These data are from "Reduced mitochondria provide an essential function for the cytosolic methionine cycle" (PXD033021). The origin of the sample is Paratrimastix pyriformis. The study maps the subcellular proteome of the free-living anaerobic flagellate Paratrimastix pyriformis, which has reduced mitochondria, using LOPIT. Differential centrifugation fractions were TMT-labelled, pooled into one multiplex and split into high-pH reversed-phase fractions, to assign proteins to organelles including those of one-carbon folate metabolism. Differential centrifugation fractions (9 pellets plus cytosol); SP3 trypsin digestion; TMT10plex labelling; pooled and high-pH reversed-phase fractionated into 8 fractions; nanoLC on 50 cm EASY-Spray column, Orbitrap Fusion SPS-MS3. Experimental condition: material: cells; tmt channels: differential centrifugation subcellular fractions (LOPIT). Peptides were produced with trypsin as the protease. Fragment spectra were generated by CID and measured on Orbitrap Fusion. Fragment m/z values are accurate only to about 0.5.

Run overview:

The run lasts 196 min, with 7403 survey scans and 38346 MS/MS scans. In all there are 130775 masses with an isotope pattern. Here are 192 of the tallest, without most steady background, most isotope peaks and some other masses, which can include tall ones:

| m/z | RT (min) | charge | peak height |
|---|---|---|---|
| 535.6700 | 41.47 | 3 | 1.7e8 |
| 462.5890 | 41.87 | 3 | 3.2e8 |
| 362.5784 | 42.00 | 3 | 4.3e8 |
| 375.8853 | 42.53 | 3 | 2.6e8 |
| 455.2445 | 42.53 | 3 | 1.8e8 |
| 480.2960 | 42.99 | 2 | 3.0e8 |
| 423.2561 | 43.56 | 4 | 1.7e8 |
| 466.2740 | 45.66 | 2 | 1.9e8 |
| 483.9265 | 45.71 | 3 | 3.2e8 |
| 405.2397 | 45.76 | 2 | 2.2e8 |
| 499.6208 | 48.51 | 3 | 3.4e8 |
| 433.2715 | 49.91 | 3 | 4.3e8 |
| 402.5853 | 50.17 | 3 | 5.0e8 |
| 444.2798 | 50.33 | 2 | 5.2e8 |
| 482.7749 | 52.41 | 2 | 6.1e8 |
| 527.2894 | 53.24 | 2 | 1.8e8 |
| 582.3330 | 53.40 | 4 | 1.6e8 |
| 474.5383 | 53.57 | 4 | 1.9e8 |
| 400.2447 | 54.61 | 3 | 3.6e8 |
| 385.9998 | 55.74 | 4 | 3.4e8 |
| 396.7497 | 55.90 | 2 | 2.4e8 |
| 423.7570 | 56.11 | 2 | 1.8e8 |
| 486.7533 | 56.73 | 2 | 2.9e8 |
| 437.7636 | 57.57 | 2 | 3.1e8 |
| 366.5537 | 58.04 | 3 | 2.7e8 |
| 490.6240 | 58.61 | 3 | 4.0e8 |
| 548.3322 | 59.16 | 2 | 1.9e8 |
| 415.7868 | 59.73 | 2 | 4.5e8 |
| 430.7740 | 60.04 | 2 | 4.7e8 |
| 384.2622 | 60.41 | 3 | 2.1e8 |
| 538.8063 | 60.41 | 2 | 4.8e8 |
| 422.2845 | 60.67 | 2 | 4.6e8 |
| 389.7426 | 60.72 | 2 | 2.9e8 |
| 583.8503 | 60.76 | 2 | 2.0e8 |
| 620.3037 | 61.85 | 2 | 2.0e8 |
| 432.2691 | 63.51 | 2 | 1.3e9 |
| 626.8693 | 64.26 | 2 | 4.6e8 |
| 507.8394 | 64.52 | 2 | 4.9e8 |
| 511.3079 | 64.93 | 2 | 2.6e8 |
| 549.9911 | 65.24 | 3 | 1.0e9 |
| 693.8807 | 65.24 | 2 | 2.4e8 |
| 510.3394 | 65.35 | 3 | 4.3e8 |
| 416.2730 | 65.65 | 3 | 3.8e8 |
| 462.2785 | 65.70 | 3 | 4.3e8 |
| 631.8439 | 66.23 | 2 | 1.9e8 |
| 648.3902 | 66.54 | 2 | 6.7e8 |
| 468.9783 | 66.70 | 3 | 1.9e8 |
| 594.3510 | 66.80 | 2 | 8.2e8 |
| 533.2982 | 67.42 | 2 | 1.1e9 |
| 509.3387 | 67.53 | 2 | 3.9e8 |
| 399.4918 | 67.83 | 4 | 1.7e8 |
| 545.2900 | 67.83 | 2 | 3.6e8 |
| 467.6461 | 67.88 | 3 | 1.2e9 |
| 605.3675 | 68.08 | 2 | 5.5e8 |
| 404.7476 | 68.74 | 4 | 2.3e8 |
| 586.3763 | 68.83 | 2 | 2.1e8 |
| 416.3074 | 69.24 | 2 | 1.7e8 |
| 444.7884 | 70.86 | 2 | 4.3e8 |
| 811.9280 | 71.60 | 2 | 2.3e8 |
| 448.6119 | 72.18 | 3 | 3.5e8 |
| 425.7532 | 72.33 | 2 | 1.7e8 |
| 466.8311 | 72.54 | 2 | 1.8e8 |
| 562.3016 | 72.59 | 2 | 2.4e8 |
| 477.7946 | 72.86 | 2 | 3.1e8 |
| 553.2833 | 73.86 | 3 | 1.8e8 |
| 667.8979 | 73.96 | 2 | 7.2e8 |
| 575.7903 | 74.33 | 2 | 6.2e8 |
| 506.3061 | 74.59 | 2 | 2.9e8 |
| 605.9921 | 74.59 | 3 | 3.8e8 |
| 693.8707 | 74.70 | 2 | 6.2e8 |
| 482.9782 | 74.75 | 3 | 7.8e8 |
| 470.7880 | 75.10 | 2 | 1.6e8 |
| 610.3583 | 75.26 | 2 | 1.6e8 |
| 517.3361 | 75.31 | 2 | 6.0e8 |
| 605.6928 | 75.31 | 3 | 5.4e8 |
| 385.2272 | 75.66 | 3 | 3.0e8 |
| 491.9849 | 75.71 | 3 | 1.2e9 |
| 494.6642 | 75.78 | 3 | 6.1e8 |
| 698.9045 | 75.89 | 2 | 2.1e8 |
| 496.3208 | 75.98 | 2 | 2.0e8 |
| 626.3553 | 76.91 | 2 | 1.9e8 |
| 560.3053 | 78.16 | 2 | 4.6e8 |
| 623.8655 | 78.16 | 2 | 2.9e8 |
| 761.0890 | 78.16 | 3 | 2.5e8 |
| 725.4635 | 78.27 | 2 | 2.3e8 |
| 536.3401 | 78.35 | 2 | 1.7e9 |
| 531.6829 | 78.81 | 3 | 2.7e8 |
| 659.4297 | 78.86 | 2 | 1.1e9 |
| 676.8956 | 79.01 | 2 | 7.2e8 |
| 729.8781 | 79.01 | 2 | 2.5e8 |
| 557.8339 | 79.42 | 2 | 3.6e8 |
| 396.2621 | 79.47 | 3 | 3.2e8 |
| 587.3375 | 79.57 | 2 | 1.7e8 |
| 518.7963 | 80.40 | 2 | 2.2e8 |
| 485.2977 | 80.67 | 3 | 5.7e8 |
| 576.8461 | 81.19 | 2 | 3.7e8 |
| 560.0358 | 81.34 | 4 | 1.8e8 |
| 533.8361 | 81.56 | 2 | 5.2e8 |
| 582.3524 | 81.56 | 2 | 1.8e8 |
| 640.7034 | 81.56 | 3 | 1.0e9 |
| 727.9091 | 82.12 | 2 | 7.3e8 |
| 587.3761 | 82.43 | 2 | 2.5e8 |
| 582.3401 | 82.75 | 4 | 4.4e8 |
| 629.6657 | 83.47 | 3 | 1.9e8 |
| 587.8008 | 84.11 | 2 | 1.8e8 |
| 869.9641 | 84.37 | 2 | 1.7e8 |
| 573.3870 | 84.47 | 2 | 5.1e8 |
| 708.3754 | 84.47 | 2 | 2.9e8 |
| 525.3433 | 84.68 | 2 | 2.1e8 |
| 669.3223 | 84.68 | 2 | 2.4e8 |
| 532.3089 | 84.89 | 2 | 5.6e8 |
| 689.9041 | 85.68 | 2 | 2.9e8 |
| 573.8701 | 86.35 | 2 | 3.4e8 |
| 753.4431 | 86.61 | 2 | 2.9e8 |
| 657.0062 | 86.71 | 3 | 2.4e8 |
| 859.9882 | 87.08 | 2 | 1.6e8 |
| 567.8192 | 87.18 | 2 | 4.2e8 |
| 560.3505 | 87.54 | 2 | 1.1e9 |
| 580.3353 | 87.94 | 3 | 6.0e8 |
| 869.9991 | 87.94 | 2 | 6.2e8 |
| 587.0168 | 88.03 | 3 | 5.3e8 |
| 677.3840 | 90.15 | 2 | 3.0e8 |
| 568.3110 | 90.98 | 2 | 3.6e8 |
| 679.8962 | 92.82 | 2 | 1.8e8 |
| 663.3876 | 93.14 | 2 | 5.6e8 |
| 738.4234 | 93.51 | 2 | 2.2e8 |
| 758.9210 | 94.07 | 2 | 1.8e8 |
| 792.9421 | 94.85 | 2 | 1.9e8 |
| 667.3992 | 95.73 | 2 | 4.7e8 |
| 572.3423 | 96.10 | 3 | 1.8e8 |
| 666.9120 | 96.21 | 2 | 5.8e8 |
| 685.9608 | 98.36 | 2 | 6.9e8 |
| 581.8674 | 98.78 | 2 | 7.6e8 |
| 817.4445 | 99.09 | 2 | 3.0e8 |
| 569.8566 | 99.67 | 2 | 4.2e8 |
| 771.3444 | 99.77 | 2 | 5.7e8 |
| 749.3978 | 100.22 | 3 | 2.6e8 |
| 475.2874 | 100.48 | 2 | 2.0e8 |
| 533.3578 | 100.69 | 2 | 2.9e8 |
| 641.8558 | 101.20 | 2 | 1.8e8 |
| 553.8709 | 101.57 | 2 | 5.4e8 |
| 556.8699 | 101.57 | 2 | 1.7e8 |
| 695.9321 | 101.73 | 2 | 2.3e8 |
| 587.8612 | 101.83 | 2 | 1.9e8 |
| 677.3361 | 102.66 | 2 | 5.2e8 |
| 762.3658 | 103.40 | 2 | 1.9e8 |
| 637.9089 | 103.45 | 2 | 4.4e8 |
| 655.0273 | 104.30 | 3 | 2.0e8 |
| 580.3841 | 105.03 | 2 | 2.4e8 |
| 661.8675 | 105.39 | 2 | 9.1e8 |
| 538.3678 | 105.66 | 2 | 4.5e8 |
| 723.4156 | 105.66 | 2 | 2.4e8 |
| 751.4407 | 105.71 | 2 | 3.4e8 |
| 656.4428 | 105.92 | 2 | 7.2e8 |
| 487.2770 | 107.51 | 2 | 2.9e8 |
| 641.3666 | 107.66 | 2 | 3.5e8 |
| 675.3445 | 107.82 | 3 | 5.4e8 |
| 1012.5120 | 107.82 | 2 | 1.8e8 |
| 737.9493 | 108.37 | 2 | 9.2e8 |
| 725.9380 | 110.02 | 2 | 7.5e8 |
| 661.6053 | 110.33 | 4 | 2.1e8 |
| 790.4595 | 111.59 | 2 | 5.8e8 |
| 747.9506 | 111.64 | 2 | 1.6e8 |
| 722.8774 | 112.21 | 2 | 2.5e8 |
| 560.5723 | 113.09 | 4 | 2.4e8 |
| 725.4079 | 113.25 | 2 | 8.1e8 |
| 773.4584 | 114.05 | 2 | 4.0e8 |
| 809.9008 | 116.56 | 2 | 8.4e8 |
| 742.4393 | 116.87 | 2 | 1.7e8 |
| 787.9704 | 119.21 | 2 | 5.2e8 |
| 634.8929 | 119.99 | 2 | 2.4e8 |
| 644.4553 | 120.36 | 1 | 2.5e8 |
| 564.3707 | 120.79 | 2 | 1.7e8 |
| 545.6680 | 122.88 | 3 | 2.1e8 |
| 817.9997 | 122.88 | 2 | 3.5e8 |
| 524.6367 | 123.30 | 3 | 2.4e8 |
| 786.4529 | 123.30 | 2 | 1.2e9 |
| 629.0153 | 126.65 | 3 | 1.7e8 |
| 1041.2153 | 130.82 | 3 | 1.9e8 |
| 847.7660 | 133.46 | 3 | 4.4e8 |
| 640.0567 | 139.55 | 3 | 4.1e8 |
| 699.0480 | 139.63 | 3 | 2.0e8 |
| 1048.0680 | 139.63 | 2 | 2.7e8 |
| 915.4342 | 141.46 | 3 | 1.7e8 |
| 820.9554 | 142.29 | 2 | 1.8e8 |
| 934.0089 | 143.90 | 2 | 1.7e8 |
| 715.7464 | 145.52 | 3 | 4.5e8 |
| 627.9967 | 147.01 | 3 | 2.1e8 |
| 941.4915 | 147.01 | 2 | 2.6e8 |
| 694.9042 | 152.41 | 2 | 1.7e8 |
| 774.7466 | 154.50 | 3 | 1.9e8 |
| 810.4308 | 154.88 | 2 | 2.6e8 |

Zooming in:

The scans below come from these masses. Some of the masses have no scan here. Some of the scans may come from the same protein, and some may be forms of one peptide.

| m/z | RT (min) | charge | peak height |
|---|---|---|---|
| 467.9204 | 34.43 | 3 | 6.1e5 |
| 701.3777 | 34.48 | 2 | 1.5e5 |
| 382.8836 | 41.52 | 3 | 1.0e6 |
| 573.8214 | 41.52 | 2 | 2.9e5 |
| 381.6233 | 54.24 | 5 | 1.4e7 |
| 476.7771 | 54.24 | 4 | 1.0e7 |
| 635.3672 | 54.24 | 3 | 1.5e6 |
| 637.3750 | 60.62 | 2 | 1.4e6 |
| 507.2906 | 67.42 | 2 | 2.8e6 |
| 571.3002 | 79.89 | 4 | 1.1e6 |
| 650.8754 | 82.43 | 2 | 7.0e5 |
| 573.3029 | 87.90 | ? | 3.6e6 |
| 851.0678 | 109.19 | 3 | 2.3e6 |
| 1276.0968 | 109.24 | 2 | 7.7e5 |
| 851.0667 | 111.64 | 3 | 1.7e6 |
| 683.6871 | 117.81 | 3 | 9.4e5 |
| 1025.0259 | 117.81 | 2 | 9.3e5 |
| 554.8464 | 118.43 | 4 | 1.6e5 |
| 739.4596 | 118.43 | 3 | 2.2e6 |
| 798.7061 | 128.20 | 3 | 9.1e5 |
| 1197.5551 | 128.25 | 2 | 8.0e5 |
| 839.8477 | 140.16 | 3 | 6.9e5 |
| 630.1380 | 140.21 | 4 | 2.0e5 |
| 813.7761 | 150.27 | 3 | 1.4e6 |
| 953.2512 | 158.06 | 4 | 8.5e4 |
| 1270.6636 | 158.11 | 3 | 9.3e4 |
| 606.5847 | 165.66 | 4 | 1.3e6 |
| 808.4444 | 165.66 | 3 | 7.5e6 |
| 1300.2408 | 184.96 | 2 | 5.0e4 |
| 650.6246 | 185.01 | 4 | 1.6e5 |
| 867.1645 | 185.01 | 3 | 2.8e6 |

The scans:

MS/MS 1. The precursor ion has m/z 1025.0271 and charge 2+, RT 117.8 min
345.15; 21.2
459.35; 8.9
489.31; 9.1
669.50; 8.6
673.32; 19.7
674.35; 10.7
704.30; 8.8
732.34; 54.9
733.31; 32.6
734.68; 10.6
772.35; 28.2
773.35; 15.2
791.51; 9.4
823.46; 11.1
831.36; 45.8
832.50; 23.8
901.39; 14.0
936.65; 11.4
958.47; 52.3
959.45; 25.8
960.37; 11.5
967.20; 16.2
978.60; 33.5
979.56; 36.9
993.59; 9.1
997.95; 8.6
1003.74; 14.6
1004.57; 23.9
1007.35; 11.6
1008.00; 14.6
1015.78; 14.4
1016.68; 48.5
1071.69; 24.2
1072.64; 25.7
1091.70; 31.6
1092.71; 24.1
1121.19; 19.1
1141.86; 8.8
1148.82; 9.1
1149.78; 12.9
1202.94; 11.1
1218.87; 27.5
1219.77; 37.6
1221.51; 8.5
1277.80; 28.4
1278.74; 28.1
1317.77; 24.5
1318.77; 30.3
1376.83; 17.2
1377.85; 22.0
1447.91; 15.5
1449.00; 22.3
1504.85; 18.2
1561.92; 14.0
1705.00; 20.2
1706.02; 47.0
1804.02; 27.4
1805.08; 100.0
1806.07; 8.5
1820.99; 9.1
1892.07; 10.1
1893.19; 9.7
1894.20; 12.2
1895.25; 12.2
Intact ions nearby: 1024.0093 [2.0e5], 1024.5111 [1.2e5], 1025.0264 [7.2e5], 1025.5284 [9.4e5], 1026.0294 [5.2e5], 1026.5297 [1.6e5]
Ranking:
  [+229.1629]-DGGSGEVFLGEVAIQDAR (prob. 99%)
Protein: Pyruvate, phosphate dikinase (PPDK, A0SNX6)
Identified fragments: 345.15 = b1 | 459.35 = b3 | 489.31 = y4 | 673.32 = y6 | 674.35 = y6 M+1 | 704.30 = a6 | 732.34 = b6 | 733.31 = b6 M+1 | 772.35 = y7 | 773.35 = y7 M+1 | 831.36 = b7 | 832.50 = b7 M+1 | 901.39 = y8 | 958.47 = y9 | 959.45 = y9 M+1 | 978.60 = b8 | 1071.69 = y10 | 1091.70 = b9 | 1092.71 = b9 M+1 | 1148.82 = b10 | 1218.87 = y11 | 1277.80 = b11 | 1278.74 = b11 M+1 | 1317.77 = y12 | 1376.83 = b12 | 1447.91 = b13 | 1705.00 = y17 | 1804.02 = b16

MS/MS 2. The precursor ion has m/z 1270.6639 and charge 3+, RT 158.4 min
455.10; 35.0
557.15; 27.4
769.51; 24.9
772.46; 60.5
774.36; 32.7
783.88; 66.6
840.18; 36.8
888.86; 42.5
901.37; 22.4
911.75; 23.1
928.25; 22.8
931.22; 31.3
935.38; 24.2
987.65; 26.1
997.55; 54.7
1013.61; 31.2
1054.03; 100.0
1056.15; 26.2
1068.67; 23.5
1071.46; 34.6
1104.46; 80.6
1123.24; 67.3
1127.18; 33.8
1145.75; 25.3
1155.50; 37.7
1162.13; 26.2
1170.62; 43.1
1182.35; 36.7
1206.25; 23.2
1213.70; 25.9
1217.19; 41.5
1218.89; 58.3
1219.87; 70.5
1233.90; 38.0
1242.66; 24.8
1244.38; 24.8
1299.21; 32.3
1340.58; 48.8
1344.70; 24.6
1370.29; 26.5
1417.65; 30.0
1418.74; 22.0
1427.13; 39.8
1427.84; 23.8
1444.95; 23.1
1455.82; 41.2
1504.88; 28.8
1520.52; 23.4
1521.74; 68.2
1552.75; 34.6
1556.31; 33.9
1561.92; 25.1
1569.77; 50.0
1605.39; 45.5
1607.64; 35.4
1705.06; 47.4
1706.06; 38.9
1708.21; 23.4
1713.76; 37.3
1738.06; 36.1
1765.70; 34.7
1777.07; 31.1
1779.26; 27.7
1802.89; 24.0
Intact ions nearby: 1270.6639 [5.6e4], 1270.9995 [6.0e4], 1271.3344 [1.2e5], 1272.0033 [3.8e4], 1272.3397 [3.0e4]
Against scan 1, this peptide measures about 1760.93 Da heavier. The peaks in common include scan 1's y7, y10, y11 and y17.
Ranking:
  [+229.1629]-ITLPDGTHLGNTDIVTLDGGSGEVFLGEVAIQDAR (prob. 90%)
Protein: Pyruvate, phosphate dikinase (PPDK, A0SNX6)
Identified fragments: 769.51 = b5 | 772.46 = y7 | 1054.03 = b18^2+ | 1071.46 = y10 | 1123.24 = y33^3+ | 1218.89 = y11 | 1370.29 = b25^2+ | 1427.13 = b26^2+ | 1521.74 = y30^2+ | 1569.77 = b29^2+ | 1705.06 = y17 | 1706.06 = y17 M+1 | 1777.07 = b15

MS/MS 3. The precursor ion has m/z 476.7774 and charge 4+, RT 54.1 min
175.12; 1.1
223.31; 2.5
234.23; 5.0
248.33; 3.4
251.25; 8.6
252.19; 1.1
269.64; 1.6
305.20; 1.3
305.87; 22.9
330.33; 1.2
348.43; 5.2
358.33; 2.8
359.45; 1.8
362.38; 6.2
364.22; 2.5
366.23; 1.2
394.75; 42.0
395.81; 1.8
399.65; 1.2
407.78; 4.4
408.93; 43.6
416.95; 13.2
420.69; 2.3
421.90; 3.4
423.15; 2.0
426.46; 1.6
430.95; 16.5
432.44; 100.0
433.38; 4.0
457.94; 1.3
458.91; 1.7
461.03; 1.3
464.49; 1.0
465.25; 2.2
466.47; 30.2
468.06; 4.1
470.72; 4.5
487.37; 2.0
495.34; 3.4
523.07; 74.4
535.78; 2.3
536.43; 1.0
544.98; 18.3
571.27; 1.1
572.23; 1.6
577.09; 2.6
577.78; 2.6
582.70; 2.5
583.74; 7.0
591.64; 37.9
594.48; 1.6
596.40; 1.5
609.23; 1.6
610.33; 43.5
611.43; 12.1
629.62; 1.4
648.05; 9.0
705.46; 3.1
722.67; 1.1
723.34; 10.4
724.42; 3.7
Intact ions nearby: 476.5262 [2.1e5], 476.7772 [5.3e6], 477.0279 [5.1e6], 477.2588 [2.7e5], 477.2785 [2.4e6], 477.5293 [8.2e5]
Ranking:
  [+229.1629]-GAHDLHIDVANK[+229.1629]R (prob. 99%)
Protein: Pyruvate, phosphate dikinase (PPDK, A0SNX6)
Identified fragments: 248.33 = b3^2+ | 305.87 = b4^2+ | 358.33 = b2 | 362.38 = b5^2+ | 394.75 = y8^3+ | 408.93 = y5^2+ | 430.95 = b6^2+ | 432.44 = y9^3+ | 466.47 = y6^2+ | 487.37 = b7^2+ | 495.34 = b3 | 523.07 = y7^2+ | 544.98 = b8^2+ | 591.64 = y8^2+ | 610.33 = b4 | 611.43 = b4 M+1 | 648.05 = y9^2+ | 723.34 = b5 | 724.42 = b5 M+1

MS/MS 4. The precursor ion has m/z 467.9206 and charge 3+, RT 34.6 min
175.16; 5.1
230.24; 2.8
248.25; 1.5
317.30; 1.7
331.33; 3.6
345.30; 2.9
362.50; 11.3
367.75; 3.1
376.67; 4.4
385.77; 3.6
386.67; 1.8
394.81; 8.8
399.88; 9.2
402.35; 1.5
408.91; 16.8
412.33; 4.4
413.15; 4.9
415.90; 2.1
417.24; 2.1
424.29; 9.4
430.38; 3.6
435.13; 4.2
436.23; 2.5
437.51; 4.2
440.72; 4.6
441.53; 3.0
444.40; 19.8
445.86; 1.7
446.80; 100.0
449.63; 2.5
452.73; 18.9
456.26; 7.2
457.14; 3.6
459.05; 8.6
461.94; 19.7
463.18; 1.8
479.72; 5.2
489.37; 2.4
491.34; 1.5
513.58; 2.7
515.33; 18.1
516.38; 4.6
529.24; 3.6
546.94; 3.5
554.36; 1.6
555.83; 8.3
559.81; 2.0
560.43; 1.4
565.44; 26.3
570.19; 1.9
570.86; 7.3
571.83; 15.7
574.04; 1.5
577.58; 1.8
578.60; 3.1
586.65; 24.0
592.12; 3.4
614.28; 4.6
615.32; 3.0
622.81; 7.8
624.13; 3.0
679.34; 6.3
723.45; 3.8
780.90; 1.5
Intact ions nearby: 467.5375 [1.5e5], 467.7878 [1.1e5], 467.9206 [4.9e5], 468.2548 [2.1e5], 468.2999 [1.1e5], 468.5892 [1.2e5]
Ranking:
  [+229.1629]-GGM[+15.9949]TSHAAVVAR (prob. 99%)
Protein: Pyruvate, phosphate dikinase (PPDK, A0SNX6)
Identified fragments: 175.16 = y1 | 345.30 = y3 | 362.50 = y7^2+ | 399.88 = b6-18^2+ | 408.91 = b6^2+ | 444.40 = y4 or b7^2+ | 456.26 = y9^2+ | 461.94 = parent-18^3+ | 479.72 = b8^2+ | 515.33 = y5 | 516.38 = y5 M+1 | 679.34 = b5 | 723.45 = y7

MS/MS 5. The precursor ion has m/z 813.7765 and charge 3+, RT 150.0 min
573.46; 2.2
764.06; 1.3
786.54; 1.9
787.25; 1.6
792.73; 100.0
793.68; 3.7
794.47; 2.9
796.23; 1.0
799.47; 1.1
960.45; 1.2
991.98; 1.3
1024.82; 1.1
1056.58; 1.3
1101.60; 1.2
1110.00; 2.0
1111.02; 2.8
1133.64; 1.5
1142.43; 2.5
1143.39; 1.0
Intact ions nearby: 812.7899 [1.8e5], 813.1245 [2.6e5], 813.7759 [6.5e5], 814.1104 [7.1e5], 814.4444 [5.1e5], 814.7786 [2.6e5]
Ranking:
  [+229.1629]-VEGAFATIM[+15.9949]EWANEIK[+229.1629]R (prob. 60%)
Protein: Pyruvate, phosphate dikinase (PPDK, A0SNX6), if the peptide is right
Identified fragments: 573.46 = y7^2+

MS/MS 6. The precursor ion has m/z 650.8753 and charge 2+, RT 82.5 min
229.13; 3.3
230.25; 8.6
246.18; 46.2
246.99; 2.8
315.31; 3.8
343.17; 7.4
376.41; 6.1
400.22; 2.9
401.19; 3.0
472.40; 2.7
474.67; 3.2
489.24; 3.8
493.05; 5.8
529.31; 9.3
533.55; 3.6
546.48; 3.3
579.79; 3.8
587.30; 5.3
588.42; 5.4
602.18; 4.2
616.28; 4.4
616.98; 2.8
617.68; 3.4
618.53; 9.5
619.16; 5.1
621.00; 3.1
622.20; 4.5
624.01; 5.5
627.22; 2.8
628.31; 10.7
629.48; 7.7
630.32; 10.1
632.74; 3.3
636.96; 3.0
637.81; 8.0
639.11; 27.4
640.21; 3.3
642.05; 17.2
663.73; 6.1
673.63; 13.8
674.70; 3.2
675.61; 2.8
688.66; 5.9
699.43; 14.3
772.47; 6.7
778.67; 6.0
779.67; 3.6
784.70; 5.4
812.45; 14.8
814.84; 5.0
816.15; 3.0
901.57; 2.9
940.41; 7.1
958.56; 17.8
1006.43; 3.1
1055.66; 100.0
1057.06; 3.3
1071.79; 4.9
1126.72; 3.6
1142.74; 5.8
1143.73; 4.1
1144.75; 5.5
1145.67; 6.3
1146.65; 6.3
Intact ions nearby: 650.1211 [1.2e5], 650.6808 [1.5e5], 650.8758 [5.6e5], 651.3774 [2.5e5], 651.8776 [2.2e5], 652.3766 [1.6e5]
Compared with scan 1, the neutral mass is about 748.30 Da lighter. Recurring here: scan 1's y4, y6, y7, y8 and y9. Moved by the same mass: that scan's b10 to 400.22 (b2 here), b11 to 529.31 (b3 here), b12 to 628.31 (b4 here), b13 to 699.43 (b5 here), b16 to 1055.66 (b8 here).
Ranking:
  [+229.1629]-LGEVAIQDAR (prob. 99%)
Protein: Pyruvate, phosphate dikinase (PPDK, A0SNX6)
Identified fragments: 229.13 = y2-17 | 246.18 = y2 | 315.31 = a1 | 400.22 = b2 | 489.24 = y4 | 529.31 = b3 | 602.18 = y5 | 628.31 = b4 | 642.05 = parent-18^2+ | 673.63 = y6 | 674.70 = y6 M+1 | 699.43 = b5 | 772.47 = y7 | 812.45 = b6 | 901.57 = y8 | 958.56 = y9 | 1055.66 = b8 | 1126.72 = b9

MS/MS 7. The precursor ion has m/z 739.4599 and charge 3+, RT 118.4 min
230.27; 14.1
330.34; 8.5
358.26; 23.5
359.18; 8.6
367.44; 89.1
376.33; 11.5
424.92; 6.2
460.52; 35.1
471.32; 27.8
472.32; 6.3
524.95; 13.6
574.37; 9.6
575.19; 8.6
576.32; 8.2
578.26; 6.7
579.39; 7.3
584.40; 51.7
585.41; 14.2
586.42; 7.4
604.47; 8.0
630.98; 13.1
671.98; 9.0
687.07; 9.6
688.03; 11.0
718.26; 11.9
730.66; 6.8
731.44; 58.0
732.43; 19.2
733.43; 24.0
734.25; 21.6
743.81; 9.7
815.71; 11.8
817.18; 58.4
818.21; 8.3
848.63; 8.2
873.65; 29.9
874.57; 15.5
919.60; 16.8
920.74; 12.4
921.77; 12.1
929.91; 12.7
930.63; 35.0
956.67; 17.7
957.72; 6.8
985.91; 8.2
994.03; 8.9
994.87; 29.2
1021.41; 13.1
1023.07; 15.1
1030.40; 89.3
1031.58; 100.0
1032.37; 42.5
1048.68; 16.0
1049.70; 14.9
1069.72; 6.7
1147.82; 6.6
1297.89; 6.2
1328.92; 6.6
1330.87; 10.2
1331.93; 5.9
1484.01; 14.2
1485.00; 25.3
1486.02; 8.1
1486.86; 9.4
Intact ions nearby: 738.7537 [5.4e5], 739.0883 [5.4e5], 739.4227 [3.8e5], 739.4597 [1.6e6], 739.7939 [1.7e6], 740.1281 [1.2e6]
Ranking:
  [+229.1629]-QLLFPQLVEADK[+229.1629]K[+229.1629] (prob. 99%)
Protein: Pyruvate, phosphate dikinase (PPDK, A0SNX6)
Identified fragments: 330.34 = a1 | 358.26 = b1 | 367.44 = y2^2+ | 376.33 = y1 | 424.92 = y3^2+ | 460.52 = y4^2+ | 471.32 = b2 | 472.32 = b2 M+1 | 524.95 = y5^2+ | 574.37 = y6^2+ | 584.40 = b3 | 585.41 = b3 M+1 | 630.98 = y7^2+ | 731.44 = b4 | 732.43 = b4 M+1 | 743.81 = y9^2+ | 817.18 = y10^2+ | 848.63 = y3 | 873.65 = y11^2+ | 919.60 = y4 | 920.74 = y4 M+1 | 929.91 = y12^2+ | 956.67 = b6 | 957.72 = b6 M+1 | 1031.58 = y5-17 | 1048.68 = y5 | 1069.72 = b7 | 1147.82 = y6 | 1297.89 = b9

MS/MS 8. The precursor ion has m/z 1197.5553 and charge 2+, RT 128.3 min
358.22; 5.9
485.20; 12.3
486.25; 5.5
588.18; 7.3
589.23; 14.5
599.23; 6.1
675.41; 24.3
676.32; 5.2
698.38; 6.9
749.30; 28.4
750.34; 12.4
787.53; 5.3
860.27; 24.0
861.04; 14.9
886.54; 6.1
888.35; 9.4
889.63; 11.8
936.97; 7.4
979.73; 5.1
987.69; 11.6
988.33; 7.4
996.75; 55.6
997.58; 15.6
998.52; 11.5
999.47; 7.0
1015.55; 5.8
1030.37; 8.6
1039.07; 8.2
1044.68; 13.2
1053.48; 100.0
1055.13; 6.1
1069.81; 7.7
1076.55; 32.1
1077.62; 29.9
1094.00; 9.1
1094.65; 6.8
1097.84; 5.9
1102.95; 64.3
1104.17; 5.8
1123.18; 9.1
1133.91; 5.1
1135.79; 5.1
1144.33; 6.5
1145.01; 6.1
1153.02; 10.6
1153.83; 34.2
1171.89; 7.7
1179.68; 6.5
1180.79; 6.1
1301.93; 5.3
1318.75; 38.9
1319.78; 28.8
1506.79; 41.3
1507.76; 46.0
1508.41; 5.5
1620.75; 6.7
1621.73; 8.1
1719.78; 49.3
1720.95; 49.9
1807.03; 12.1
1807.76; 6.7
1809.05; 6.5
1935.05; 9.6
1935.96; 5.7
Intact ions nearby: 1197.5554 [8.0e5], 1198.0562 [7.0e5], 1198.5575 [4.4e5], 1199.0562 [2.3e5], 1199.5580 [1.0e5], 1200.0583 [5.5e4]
Ranking:
  [+229.1629]-EETC[+57.0215]PDDIEGMNVSQGIVTA (prob. 90%)
Protein: Pyruvate, phosphate dikinase (PPDK, A0SNX6)
Identified fragments: 588.18 = y6 | 589.23 = b3 | 675.41 = y7 | 676.32 = y7 M+1 | 749.30 = b4 | 750.34 = b4 M+1 | 888.35 = y9 | 1076.55 = y11 or b7 | 1318.75 = y13 | 1319.78 = y13 M+1 | 1506.79 = b11 | 1507.76 = b11 M+1 | 1620.75 = b12 | 1621.73 = b12 M+1 | 1719.78 = b13 | 1720.95 = b13 M+1 | 1807.03 = b14 | 1935.05 = b15 | 1935.96 = b15 M+1

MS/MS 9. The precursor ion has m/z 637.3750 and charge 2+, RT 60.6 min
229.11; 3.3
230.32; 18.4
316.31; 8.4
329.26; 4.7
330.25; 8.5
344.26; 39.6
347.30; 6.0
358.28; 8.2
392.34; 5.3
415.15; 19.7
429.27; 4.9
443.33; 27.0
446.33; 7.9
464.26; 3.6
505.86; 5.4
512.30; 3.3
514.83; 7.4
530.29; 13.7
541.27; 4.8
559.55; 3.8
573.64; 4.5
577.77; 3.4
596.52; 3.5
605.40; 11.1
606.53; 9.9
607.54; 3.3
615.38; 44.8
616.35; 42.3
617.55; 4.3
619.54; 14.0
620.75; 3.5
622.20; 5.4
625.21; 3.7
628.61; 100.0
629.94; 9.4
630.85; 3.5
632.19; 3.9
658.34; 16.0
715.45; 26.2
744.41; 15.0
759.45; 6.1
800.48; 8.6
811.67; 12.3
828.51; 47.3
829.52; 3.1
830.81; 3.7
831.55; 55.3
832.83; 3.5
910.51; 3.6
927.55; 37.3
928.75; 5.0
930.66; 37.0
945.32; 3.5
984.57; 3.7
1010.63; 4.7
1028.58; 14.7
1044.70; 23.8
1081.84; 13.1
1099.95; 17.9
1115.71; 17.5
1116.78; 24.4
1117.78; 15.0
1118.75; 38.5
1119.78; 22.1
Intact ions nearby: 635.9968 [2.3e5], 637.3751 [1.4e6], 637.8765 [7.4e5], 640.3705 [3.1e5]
Ranking:
  [+229.1629]-NVSQGIVTAR (prob. 99%)
Protein: Pyruvate, phosphate dikinase (PPDK, A0SNX6)
Identified fragments: 229.11 = y2-17 | 316.31 = a1 | 329.26 = y3-18 | 330.25 = y3-17 | 344.26 = b1 | 347.30 = y3 | 429.27 = y4-17 | 443.33 = b2 | 446.33 = y4 | 512.30 = b3-18 | 530.29 = b3 | 628.61 = parent-18^2+ | 658.34 = b4 | 715.45 = b5 | 744.41 = y7 | 800.48 = a6 | 828.51 = b6 | 829.52 = b6 M+1 | 831.55 = y8 | 910.51 = b7-17 | 927.55 = b7 | 928.75 = b7 M+1 | 930.66 = y9 | 1010.63 = b8-18 | 1028.58 = b8

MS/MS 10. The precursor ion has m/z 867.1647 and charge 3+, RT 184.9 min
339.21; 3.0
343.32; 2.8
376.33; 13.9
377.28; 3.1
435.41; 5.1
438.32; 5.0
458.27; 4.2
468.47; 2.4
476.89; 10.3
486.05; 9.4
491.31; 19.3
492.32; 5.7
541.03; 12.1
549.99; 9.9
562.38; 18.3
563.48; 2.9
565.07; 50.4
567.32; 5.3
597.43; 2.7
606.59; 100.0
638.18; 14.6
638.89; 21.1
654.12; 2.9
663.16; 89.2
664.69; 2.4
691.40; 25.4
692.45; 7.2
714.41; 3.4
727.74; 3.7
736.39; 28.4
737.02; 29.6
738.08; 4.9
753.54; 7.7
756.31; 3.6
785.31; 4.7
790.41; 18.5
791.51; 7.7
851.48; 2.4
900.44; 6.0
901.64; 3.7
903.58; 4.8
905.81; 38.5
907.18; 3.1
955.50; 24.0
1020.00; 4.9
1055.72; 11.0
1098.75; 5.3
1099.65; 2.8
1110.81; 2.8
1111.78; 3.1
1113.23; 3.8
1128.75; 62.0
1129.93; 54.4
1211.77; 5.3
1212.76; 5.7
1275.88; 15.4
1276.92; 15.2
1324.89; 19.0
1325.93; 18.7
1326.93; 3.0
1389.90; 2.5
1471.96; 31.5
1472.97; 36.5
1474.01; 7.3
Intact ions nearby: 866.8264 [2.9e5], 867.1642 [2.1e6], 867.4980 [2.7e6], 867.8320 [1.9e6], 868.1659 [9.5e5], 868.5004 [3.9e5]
Ranking:
  [+229.1629]-IDPNSLTQLLFPQLVEADK[+229.1629] (prob. 99%)
Protein: Pyruvate, phosphate dikinase (PPDK, A0SNX6)
Identified fragments: 343.32 = b1 | 376.33 = y1 | 377.28 = y1 M+1 | 458.27 = b2 | 486.05 = b7^2+ | 491.31 = y2 | 492.32 = y2 M+1 | 549.99 = b8^2+ | 562.38 = y3 | 563.48 = y3 M+1 | 565.07 = y8^2+ | 597.43 = b9-18^2+ | 606.59 = b9^2+ | 638.18 = y9^2+ | 654.12 = b10-18^2+ | 663.16 = b10^2+ | 691.40 = y4 | 692.45 = y4 M+1 | 736.39 = b11^2+ | 756.31 = b5 | 790.41 = y5 | 791.51 = y5 M+1 | 851.48 = b6-18 | 903.58 = y6 | 905.81 = b14^2+ | 955.50 = b15^2+ | 1098.75 = b8 | 1099.65 = b8 M+1 | 1110.81 = y8-18 | 1128.75 = y8 | 1129.93 = y8 M+1 | 1211.77 = b9 | 1275.88 = y9 | 1276.92 = y9 M+1 | 1324.89 = b10 | 1325.93 = b10 M+1 | 1471.96 = b11

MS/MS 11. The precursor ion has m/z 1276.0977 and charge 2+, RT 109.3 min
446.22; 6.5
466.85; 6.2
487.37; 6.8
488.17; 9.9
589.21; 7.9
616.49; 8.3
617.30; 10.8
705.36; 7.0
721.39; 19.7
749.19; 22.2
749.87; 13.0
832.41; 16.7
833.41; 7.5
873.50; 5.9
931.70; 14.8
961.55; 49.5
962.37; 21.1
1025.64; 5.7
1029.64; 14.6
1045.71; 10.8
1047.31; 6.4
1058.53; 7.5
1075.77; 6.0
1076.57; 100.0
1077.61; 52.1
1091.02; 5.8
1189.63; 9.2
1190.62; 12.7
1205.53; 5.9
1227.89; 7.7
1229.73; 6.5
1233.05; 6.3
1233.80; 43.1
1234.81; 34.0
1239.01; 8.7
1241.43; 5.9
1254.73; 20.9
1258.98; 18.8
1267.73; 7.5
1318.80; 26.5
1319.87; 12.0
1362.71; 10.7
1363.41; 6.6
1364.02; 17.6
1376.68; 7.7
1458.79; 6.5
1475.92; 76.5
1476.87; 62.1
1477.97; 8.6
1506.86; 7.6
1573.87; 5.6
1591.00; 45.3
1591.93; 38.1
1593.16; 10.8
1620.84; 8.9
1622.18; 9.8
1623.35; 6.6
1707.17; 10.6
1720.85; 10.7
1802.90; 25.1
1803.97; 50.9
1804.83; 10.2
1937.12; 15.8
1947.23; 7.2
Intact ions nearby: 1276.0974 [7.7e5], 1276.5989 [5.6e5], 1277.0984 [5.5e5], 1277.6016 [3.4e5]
Compared with scan 8, the neutral mass is about 157.08 Da heavier. The peaks in common include scan 8's b4, b11 and b12. Moved by the same mass: scan 8's y7 to 832.41 (y8 here), y9 to 1045.71 (y10 here), y13 to 1475.92 (y14 here).
Ranking:
  [+229.1629]-EETC[+57.0215]PDDIEGMNVSQ[+0.9840]GIVTAR (prob. 90%)
Protein: Pyruvate, phosphate dikinase (PPDK, A0SNX6)
Identified fragments: 446.22 = y4 | 488.17 = b2 | 616.49 = y6 | 617.30 = y12^2+ | 721.39 = a4 | 749.19 = b4 | 832.41 = y8 | 833.41 = y8 M+1 | 931.70 = y9 | 961.55 = b6 | 962.37 = b6 M+1 | 1045.71 = y10 | 1058.53 = b7-18 | 1076.57 = b7 | 1077.61 = b7 M+1 | 1189.63 = b8 | 1233.80 = y12 | 1234.81 = y12 M+1 | 1318.80 = b9 | 1319.87 = b9 M+1 | 1362.71 = y13 | 1458.79 = y14-17 | 1475.92 = y14 | 1476.87 = y14 M+1 | 1506.86 = b11 | 1573.87 = y15-17 | 1591.00 = y15 | 1591.93 = y15 M+1 | 1620.84 = b12 | 1802.90 = y17

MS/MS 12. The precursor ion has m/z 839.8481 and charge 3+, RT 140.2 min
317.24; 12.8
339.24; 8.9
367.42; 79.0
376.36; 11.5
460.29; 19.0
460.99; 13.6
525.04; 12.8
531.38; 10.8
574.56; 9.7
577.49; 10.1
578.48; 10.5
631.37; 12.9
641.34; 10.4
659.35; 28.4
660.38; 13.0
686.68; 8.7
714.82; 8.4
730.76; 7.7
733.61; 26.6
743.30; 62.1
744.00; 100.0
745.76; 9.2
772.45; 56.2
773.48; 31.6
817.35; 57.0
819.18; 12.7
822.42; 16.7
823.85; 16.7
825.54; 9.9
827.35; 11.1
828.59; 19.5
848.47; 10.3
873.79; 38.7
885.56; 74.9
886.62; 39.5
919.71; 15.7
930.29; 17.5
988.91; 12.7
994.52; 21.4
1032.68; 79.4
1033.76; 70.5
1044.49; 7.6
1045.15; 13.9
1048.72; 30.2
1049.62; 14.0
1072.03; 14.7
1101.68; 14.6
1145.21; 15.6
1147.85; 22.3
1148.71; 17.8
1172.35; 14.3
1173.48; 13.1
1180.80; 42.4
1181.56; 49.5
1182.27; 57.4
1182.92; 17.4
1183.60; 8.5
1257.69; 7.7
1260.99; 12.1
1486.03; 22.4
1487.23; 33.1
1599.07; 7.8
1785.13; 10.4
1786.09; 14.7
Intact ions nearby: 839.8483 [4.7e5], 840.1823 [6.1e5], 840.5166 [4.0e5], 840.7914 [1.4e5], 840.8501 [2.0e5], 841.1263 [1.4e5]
Compared with scan 7, the neutral mass is about 301.16 Da heavier. Shared peaks include that scan's y4^2+, y5, y5^2+, y6, y6^2+, y10^2+, y11^2+ and y12^2+. Moved by the same mass: scan 7's b1 to 659.35 (b4 here), b2 to 772.45 (b5 here), b3 to 885.56 (b6 here), b4 to 1032.68 (b7 here), b6 to 1257.69 (b9 here).
Ranking:
  [+229.1629]-SLTQLLFPQLVEADK[+229.1629]K[+229.1629] (prob. 99%)
Protein: Pyruvate, phosphate dikinase (PPDK, A0SNX6)
Identified fragments: 317.24 = b1 | 367.42 = y2^2+ | 376.36 = y1 | 460.29 = y4^2+ | 525.04 = y5^2+ | 531.38 = b3 | 574.56 = y6^2+ | 631.37 = a4 or y7^2+ | 641.34 = b4-18 | 659.35 = b4 | 660.38 = b4 M+1 | 733.61 = y2 | 743.30 = y9^2+ | 772.45 = b5 | 773.48 = b5 M+1 | 817.35 = y10^2+ | 848.47 = y3 | 873.79 = y11^2+ | 885.56 = b6 | 886.62 = b6 M+1 | 919.71 = y4 | 930.29 = y12^2+ | 994.52 = y13^2+ | 1032.68 = b7 | 1044.49 = y14^2+ | 1048.72 = y5 | 1049.62 = y5 M+1 | 1072.03 = b15^2+ | 1147.85 = y6 | 1148.71 = y6 M+1 | 1257.69 = b9 | 1260.99 = y7 | 1486.03 = y9 | 1599.07 = b12 | 1785.13 = b14

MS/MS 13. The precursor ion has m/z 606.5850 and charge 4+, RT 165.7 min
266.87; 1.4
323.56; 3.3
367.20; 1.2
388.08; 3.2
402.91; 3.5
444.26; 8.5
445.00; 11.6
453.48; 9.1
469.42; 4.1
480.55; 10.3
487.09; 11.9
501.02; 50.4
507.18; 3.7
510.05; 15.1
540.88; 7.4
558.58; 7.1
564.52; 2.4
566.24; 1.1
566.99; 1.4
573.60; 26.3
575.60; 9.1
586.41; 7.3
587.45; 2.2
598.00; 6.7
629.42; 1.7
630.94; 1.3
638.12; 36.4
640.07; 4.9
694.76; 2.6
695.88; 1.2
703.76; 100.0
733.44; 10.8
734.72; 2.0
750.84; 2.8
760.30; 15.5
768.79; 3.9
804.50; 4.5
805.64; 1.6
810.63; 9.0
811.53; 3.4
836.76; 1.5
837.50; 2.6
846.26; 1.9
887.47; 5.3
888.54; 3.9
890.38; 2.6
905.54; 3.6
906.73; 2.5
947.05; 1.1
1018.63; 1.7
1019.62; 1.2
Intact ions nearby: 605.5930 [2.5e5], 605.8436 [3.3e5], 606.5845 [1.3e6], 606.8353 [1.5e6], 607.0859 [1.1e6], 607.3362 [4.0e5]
Ranking:
  [+229.1629]-VEGAFATIMEWANEIK[+229.1629]R (prob. 99%)
Protein: Pyruvate, phosphate dikinase (PPDK, A0SNX6)
Identified fragments: 445.00 = y5^2+ | 453.48 = b7^2+ | 480.55 = y6^2+ | 501.02 = b8-18^2+ | 510.05 = b8^2+ | 573.60 = y7^2+ | 575.60 = b9^2+ | 586.41 = b4 | 587.45 = b4 M+1 | 638.12 = y8^2+ | 640.07 = b10^2+ | 703.76 = y9^2+ | 733.44 = b5 | 760.30 = y10^2+ | 804.50 = b6 | 805.64 = b6 M+1 | 810.63 = y11^2+ | 887.47 = b7-18 | 905.54 = b7 | 906.73 = b7 M+1 | 1018.63 = b8 | 1019.62 = b8 M+1

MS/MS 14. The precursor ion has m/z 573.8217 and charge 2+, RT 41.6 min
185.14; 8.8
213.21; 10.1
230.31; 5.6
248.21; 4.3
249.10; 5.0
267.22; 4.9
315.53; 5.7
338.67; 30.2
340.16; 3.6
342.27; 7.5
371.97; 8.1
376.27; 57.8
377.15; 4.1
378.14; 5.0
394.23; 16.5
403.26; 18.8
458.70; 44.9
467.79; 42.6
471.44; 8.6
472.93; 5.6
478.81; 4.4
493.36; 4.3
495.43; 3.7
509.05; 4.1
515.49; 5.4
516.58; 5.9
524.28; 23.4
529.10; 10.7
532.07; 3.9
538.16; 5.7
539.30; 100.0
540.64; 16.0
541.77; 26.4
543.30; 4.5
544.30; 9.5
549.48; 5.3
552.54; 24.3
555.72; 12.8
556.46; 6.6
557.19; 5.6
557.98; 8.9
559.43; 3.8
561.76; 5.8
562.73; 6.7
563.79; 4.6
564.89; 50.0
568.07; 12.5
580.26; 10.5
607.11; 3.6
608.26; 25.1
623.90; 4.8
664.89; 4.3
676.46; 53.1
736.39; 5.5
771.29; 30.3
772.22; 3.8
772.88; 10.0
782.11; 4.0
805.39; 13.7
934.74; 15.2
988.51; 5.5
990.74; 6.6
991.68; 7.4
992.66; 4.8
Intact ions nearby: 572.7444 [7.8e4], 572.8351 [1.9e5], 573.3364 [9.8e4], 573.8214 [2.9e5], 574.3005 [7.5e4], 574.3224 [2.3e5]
Ranking:
  VLEEHYK[+229.1629] (prob. 99%)
Protein: Pyruvate, phosphate dikinase (PPDK, A0SNX6)
Identified fragments: 185.14 = a2 | 213.21 = b2 | 342.27 = b3 | 376.27 = y1 | 377.15 = y1 M+1 | 394.23 = y4-18^2+ | 403.26 = y4^2+ | 458.70 = y5-18^2+ | 467.79 = y5^2+ | 524.28 = y6^2+ | 539.30 = y2 | 564.89 = parent-18^2+ | 580.26 = a5 | 608.26 = b5 | 676.46 = y3 | 771.29 = b6 | 772.22 = b6 M+1 | 805.39 = y4

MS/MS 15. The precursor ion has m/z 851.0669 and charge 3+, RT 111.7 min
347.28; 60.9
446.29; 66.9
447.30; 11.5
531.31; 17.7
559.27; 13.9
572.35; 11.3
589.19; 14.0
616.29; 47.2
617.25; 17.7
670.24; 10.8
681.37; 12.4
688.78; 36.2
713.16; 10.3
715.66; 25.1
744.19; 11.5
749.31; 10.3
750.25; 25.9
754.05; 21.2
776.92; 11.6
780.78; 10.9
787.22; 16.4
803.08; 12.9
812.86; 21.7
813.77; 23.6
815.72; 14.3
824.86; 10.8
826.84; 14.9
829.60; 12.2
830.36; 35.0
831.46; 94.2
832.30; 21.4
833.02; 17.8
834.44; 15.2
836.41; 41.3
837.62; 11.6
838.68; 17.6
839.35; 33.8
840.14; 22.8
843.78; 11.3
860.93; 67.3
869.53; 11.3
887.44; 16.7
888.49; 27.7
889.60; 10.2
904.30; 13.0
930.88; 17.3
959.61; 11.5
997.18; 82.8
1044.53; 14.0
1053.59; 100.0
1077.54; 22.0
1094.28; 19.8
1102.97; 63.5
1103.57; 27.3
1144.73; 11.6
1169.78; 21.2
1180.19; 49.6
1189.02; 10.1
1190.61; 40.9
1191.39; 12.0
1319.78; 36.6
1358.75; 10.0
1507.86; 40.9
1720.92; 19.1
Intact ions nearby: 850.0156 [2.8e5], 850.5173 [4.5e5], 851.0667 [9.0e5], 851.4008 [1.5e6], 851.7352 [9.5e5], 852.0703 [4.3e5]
Ranking: no peptide assigned

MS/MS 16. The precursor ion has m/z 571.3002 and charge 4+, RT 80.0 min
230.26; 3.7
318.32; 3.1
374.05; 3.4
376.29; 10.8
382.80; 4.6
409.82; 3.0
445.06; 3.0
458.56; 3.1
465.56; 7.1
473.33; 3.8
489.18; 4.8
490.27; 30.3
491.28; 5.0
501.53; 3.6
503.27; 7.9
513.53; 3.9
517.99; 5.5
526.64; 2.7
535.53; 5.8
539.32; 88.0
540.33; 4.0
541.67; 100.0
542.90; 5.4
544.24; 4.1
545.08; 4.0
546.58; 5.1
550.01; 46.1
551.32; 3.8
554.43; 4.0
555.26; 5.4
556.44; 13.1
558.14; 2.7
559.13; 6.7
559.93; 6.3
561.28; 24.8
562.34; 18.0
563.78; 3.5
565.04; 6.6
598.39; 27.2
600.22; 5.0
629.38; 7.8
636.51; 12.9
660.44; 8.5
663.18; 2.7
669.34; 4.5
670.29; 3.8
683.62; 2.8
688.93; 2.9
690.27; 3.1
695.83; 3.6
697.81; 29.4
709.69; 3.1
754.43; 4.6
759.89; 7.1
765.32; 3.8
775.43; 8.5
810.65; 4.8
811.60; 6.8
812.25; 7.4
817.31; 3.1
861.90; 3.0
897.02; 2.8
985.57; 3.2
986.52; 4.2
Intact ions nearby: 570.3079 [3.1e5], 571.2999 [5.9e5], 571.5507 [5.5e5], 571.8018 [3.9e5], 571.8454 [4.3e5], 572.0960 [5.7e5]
Ranking:
  [+229.1629]-C[+57.0215]C[+57.0215]ITGAHDLHIDVANK[+229.1629] (prob. 99%)
Protein: Pyruvate, phosphate dikinase (PPDK, A0SNX6)
Identified fragments: 376.29 = y1 | 490.27 = y2 | 491.28 = y2 M+1 | 541.67 = b12^3+ | 550.01 = b2 | 561.28 = y3 | 598.39 = b14^3+ | 629.38 = b9^2+ | 636.51 = b15^3+ | 660.44 = y4 | 695.83 = y10^2+ | 697.81 = b10^2+ | 754.43 = b11^2+ | 759.89 = y12^2+ | 775.43 = y5 | 897.02 = b14^2+

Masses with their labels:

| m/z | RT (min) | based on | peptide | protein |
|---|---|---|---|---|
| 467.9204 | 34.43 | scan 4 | [+229.1629]-GGM[+15.9949]TSHAAVVAR | PPDK |
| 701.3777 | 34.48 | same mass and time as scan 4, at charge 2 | [+229.1629]-GGM[+15.9949]TSHAAVVAR | PPDK |
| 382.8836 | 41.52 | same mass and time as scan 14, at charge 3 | VLEEHYK[+229.1629] | PPDK |
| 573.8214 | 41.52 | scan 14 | VLEEHYK[+229.1629] | PPDK |
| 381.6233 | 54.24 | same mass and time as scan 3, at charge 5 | [+229.1629]-GAHDLHIDVANK[+229.1629]R | PPDK |
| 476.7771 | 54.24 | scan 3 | [+229.1629]-GAHDLHIDVANK[+229.1629]R | PPDK |
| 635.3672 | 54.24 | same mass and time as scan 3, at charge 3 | [+229.1629]-GAHDLHIDVANK[+229.1629]R | PPDK |
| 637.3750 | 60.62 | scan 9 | [+229.1629]-NVSQGIVTAR | PPDK |
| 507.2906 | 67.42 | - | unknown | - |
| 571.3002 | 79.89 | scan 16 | [+229.1629]-C[+57.0215]C[+57.0215]ITGAHDLHIDVANK[+229.1629] | PPDK |
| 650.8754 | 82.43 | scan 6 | [+229.1629]-LGEVAIQDAR | PPDK |
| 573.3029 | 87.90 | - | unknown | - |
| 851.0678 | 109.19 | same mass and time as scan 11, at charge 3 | [+229.1629]-EETC[+57.0215]PDDIEGMNVSQ[+0.9840]GIVTAR | PPDK |
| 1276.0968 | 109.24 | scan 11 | [+229.1629]-EETC[+57.0215]PDDIEGMNVSQ[+0.9840]GIVTAR | PPDK |
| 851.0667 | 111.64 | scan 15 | unknown | - |
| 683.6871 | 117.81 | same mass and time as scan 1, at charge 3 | [+229.1629]-DGGSGEVFLGEVAIQDAR | PPDK |
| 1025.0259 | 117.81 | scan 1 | [+229.1629]-DGGSGEVFLGEVAIQDAR | PPDK |
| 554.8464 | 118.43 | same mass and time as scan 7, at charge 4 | [+229.1629]-QLLFPQLVEADK[+229.1629]K[+229.1629] | PPDK |
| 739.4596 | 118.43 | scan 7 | [+229.1629]-QLLFPQLVEADK[+229.1629]K[+229.1629] | PPDK |
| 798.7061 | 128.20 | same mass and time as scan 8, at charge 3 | [+229.1629]-EETC[+57.0215]PDDIEGMNVSQGIVTA | PPDK |
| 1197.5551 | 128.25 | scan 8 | [+229.1629]-EETC[+57.0215]PDDIEGMNVSQGIVTA | PPDK |
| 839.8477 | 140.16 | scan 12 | [+229.1629]-SLTQLLFPQLVEADK[+229.1629]K[+229.1629] | PPDK |
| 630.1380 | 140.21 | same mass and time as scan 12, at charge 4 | [+229.1629]-SLTQLLFPQLVEADK[+229.1629]K[+229.1629] | PPDK |
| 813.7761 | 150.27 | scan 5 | [+229.1629]-VEGAFATIM[+15.9949]EWANEIK[+229.1629]R (uncertain) | PPDK, if the peptide is right |
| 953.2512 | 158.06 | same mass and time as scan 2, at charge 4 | [+229.1629]-ITLPDGTHLGNTDIVTLDGGSGEVFLGEVAIQDAR | PPDK |
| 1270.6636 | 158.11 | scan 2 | [+229.1629]-ITLPDGTHLGNTDIVTLDGGSGEVFLGEVAIQDAR | PPDK |
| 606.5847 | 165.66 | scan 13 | [+229.1629]-VEGAFATIMEWANEIK[+229.1629]R | PPDK |
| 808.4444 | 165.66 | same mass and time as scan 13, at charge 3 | [+229.1629]-VEGAFATIMEWANEIK[+229.1629]R | PPDK |
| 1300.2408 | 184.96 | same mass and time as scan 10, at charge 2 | [+229.1629]-IDPNSLTQLLFPQLVEADK[+229.1629] | PPDK |
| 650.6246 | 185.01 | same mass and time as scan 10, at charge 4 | [+229.1629]-IDPNSLTQLLFPQLVEADK[+229.1629] | PPDK |
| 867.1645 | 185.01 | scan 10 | [+229.1629]-IDPNSLTQLLFPQLVEADK[+229.1629] | PPDK |

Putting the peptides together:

- Scans 1, 2, 3, 4, 6, 7, 8, 9, 10, 11, 12, 13, 14 and 16: 14 peptides of Pyruvate, phosphate dikinase (PPDK, A0SNX6). These scans cover residues 305-311, 362-381, 423-455 and 460-528 of its 878 residues. Scan 5 may belong here too.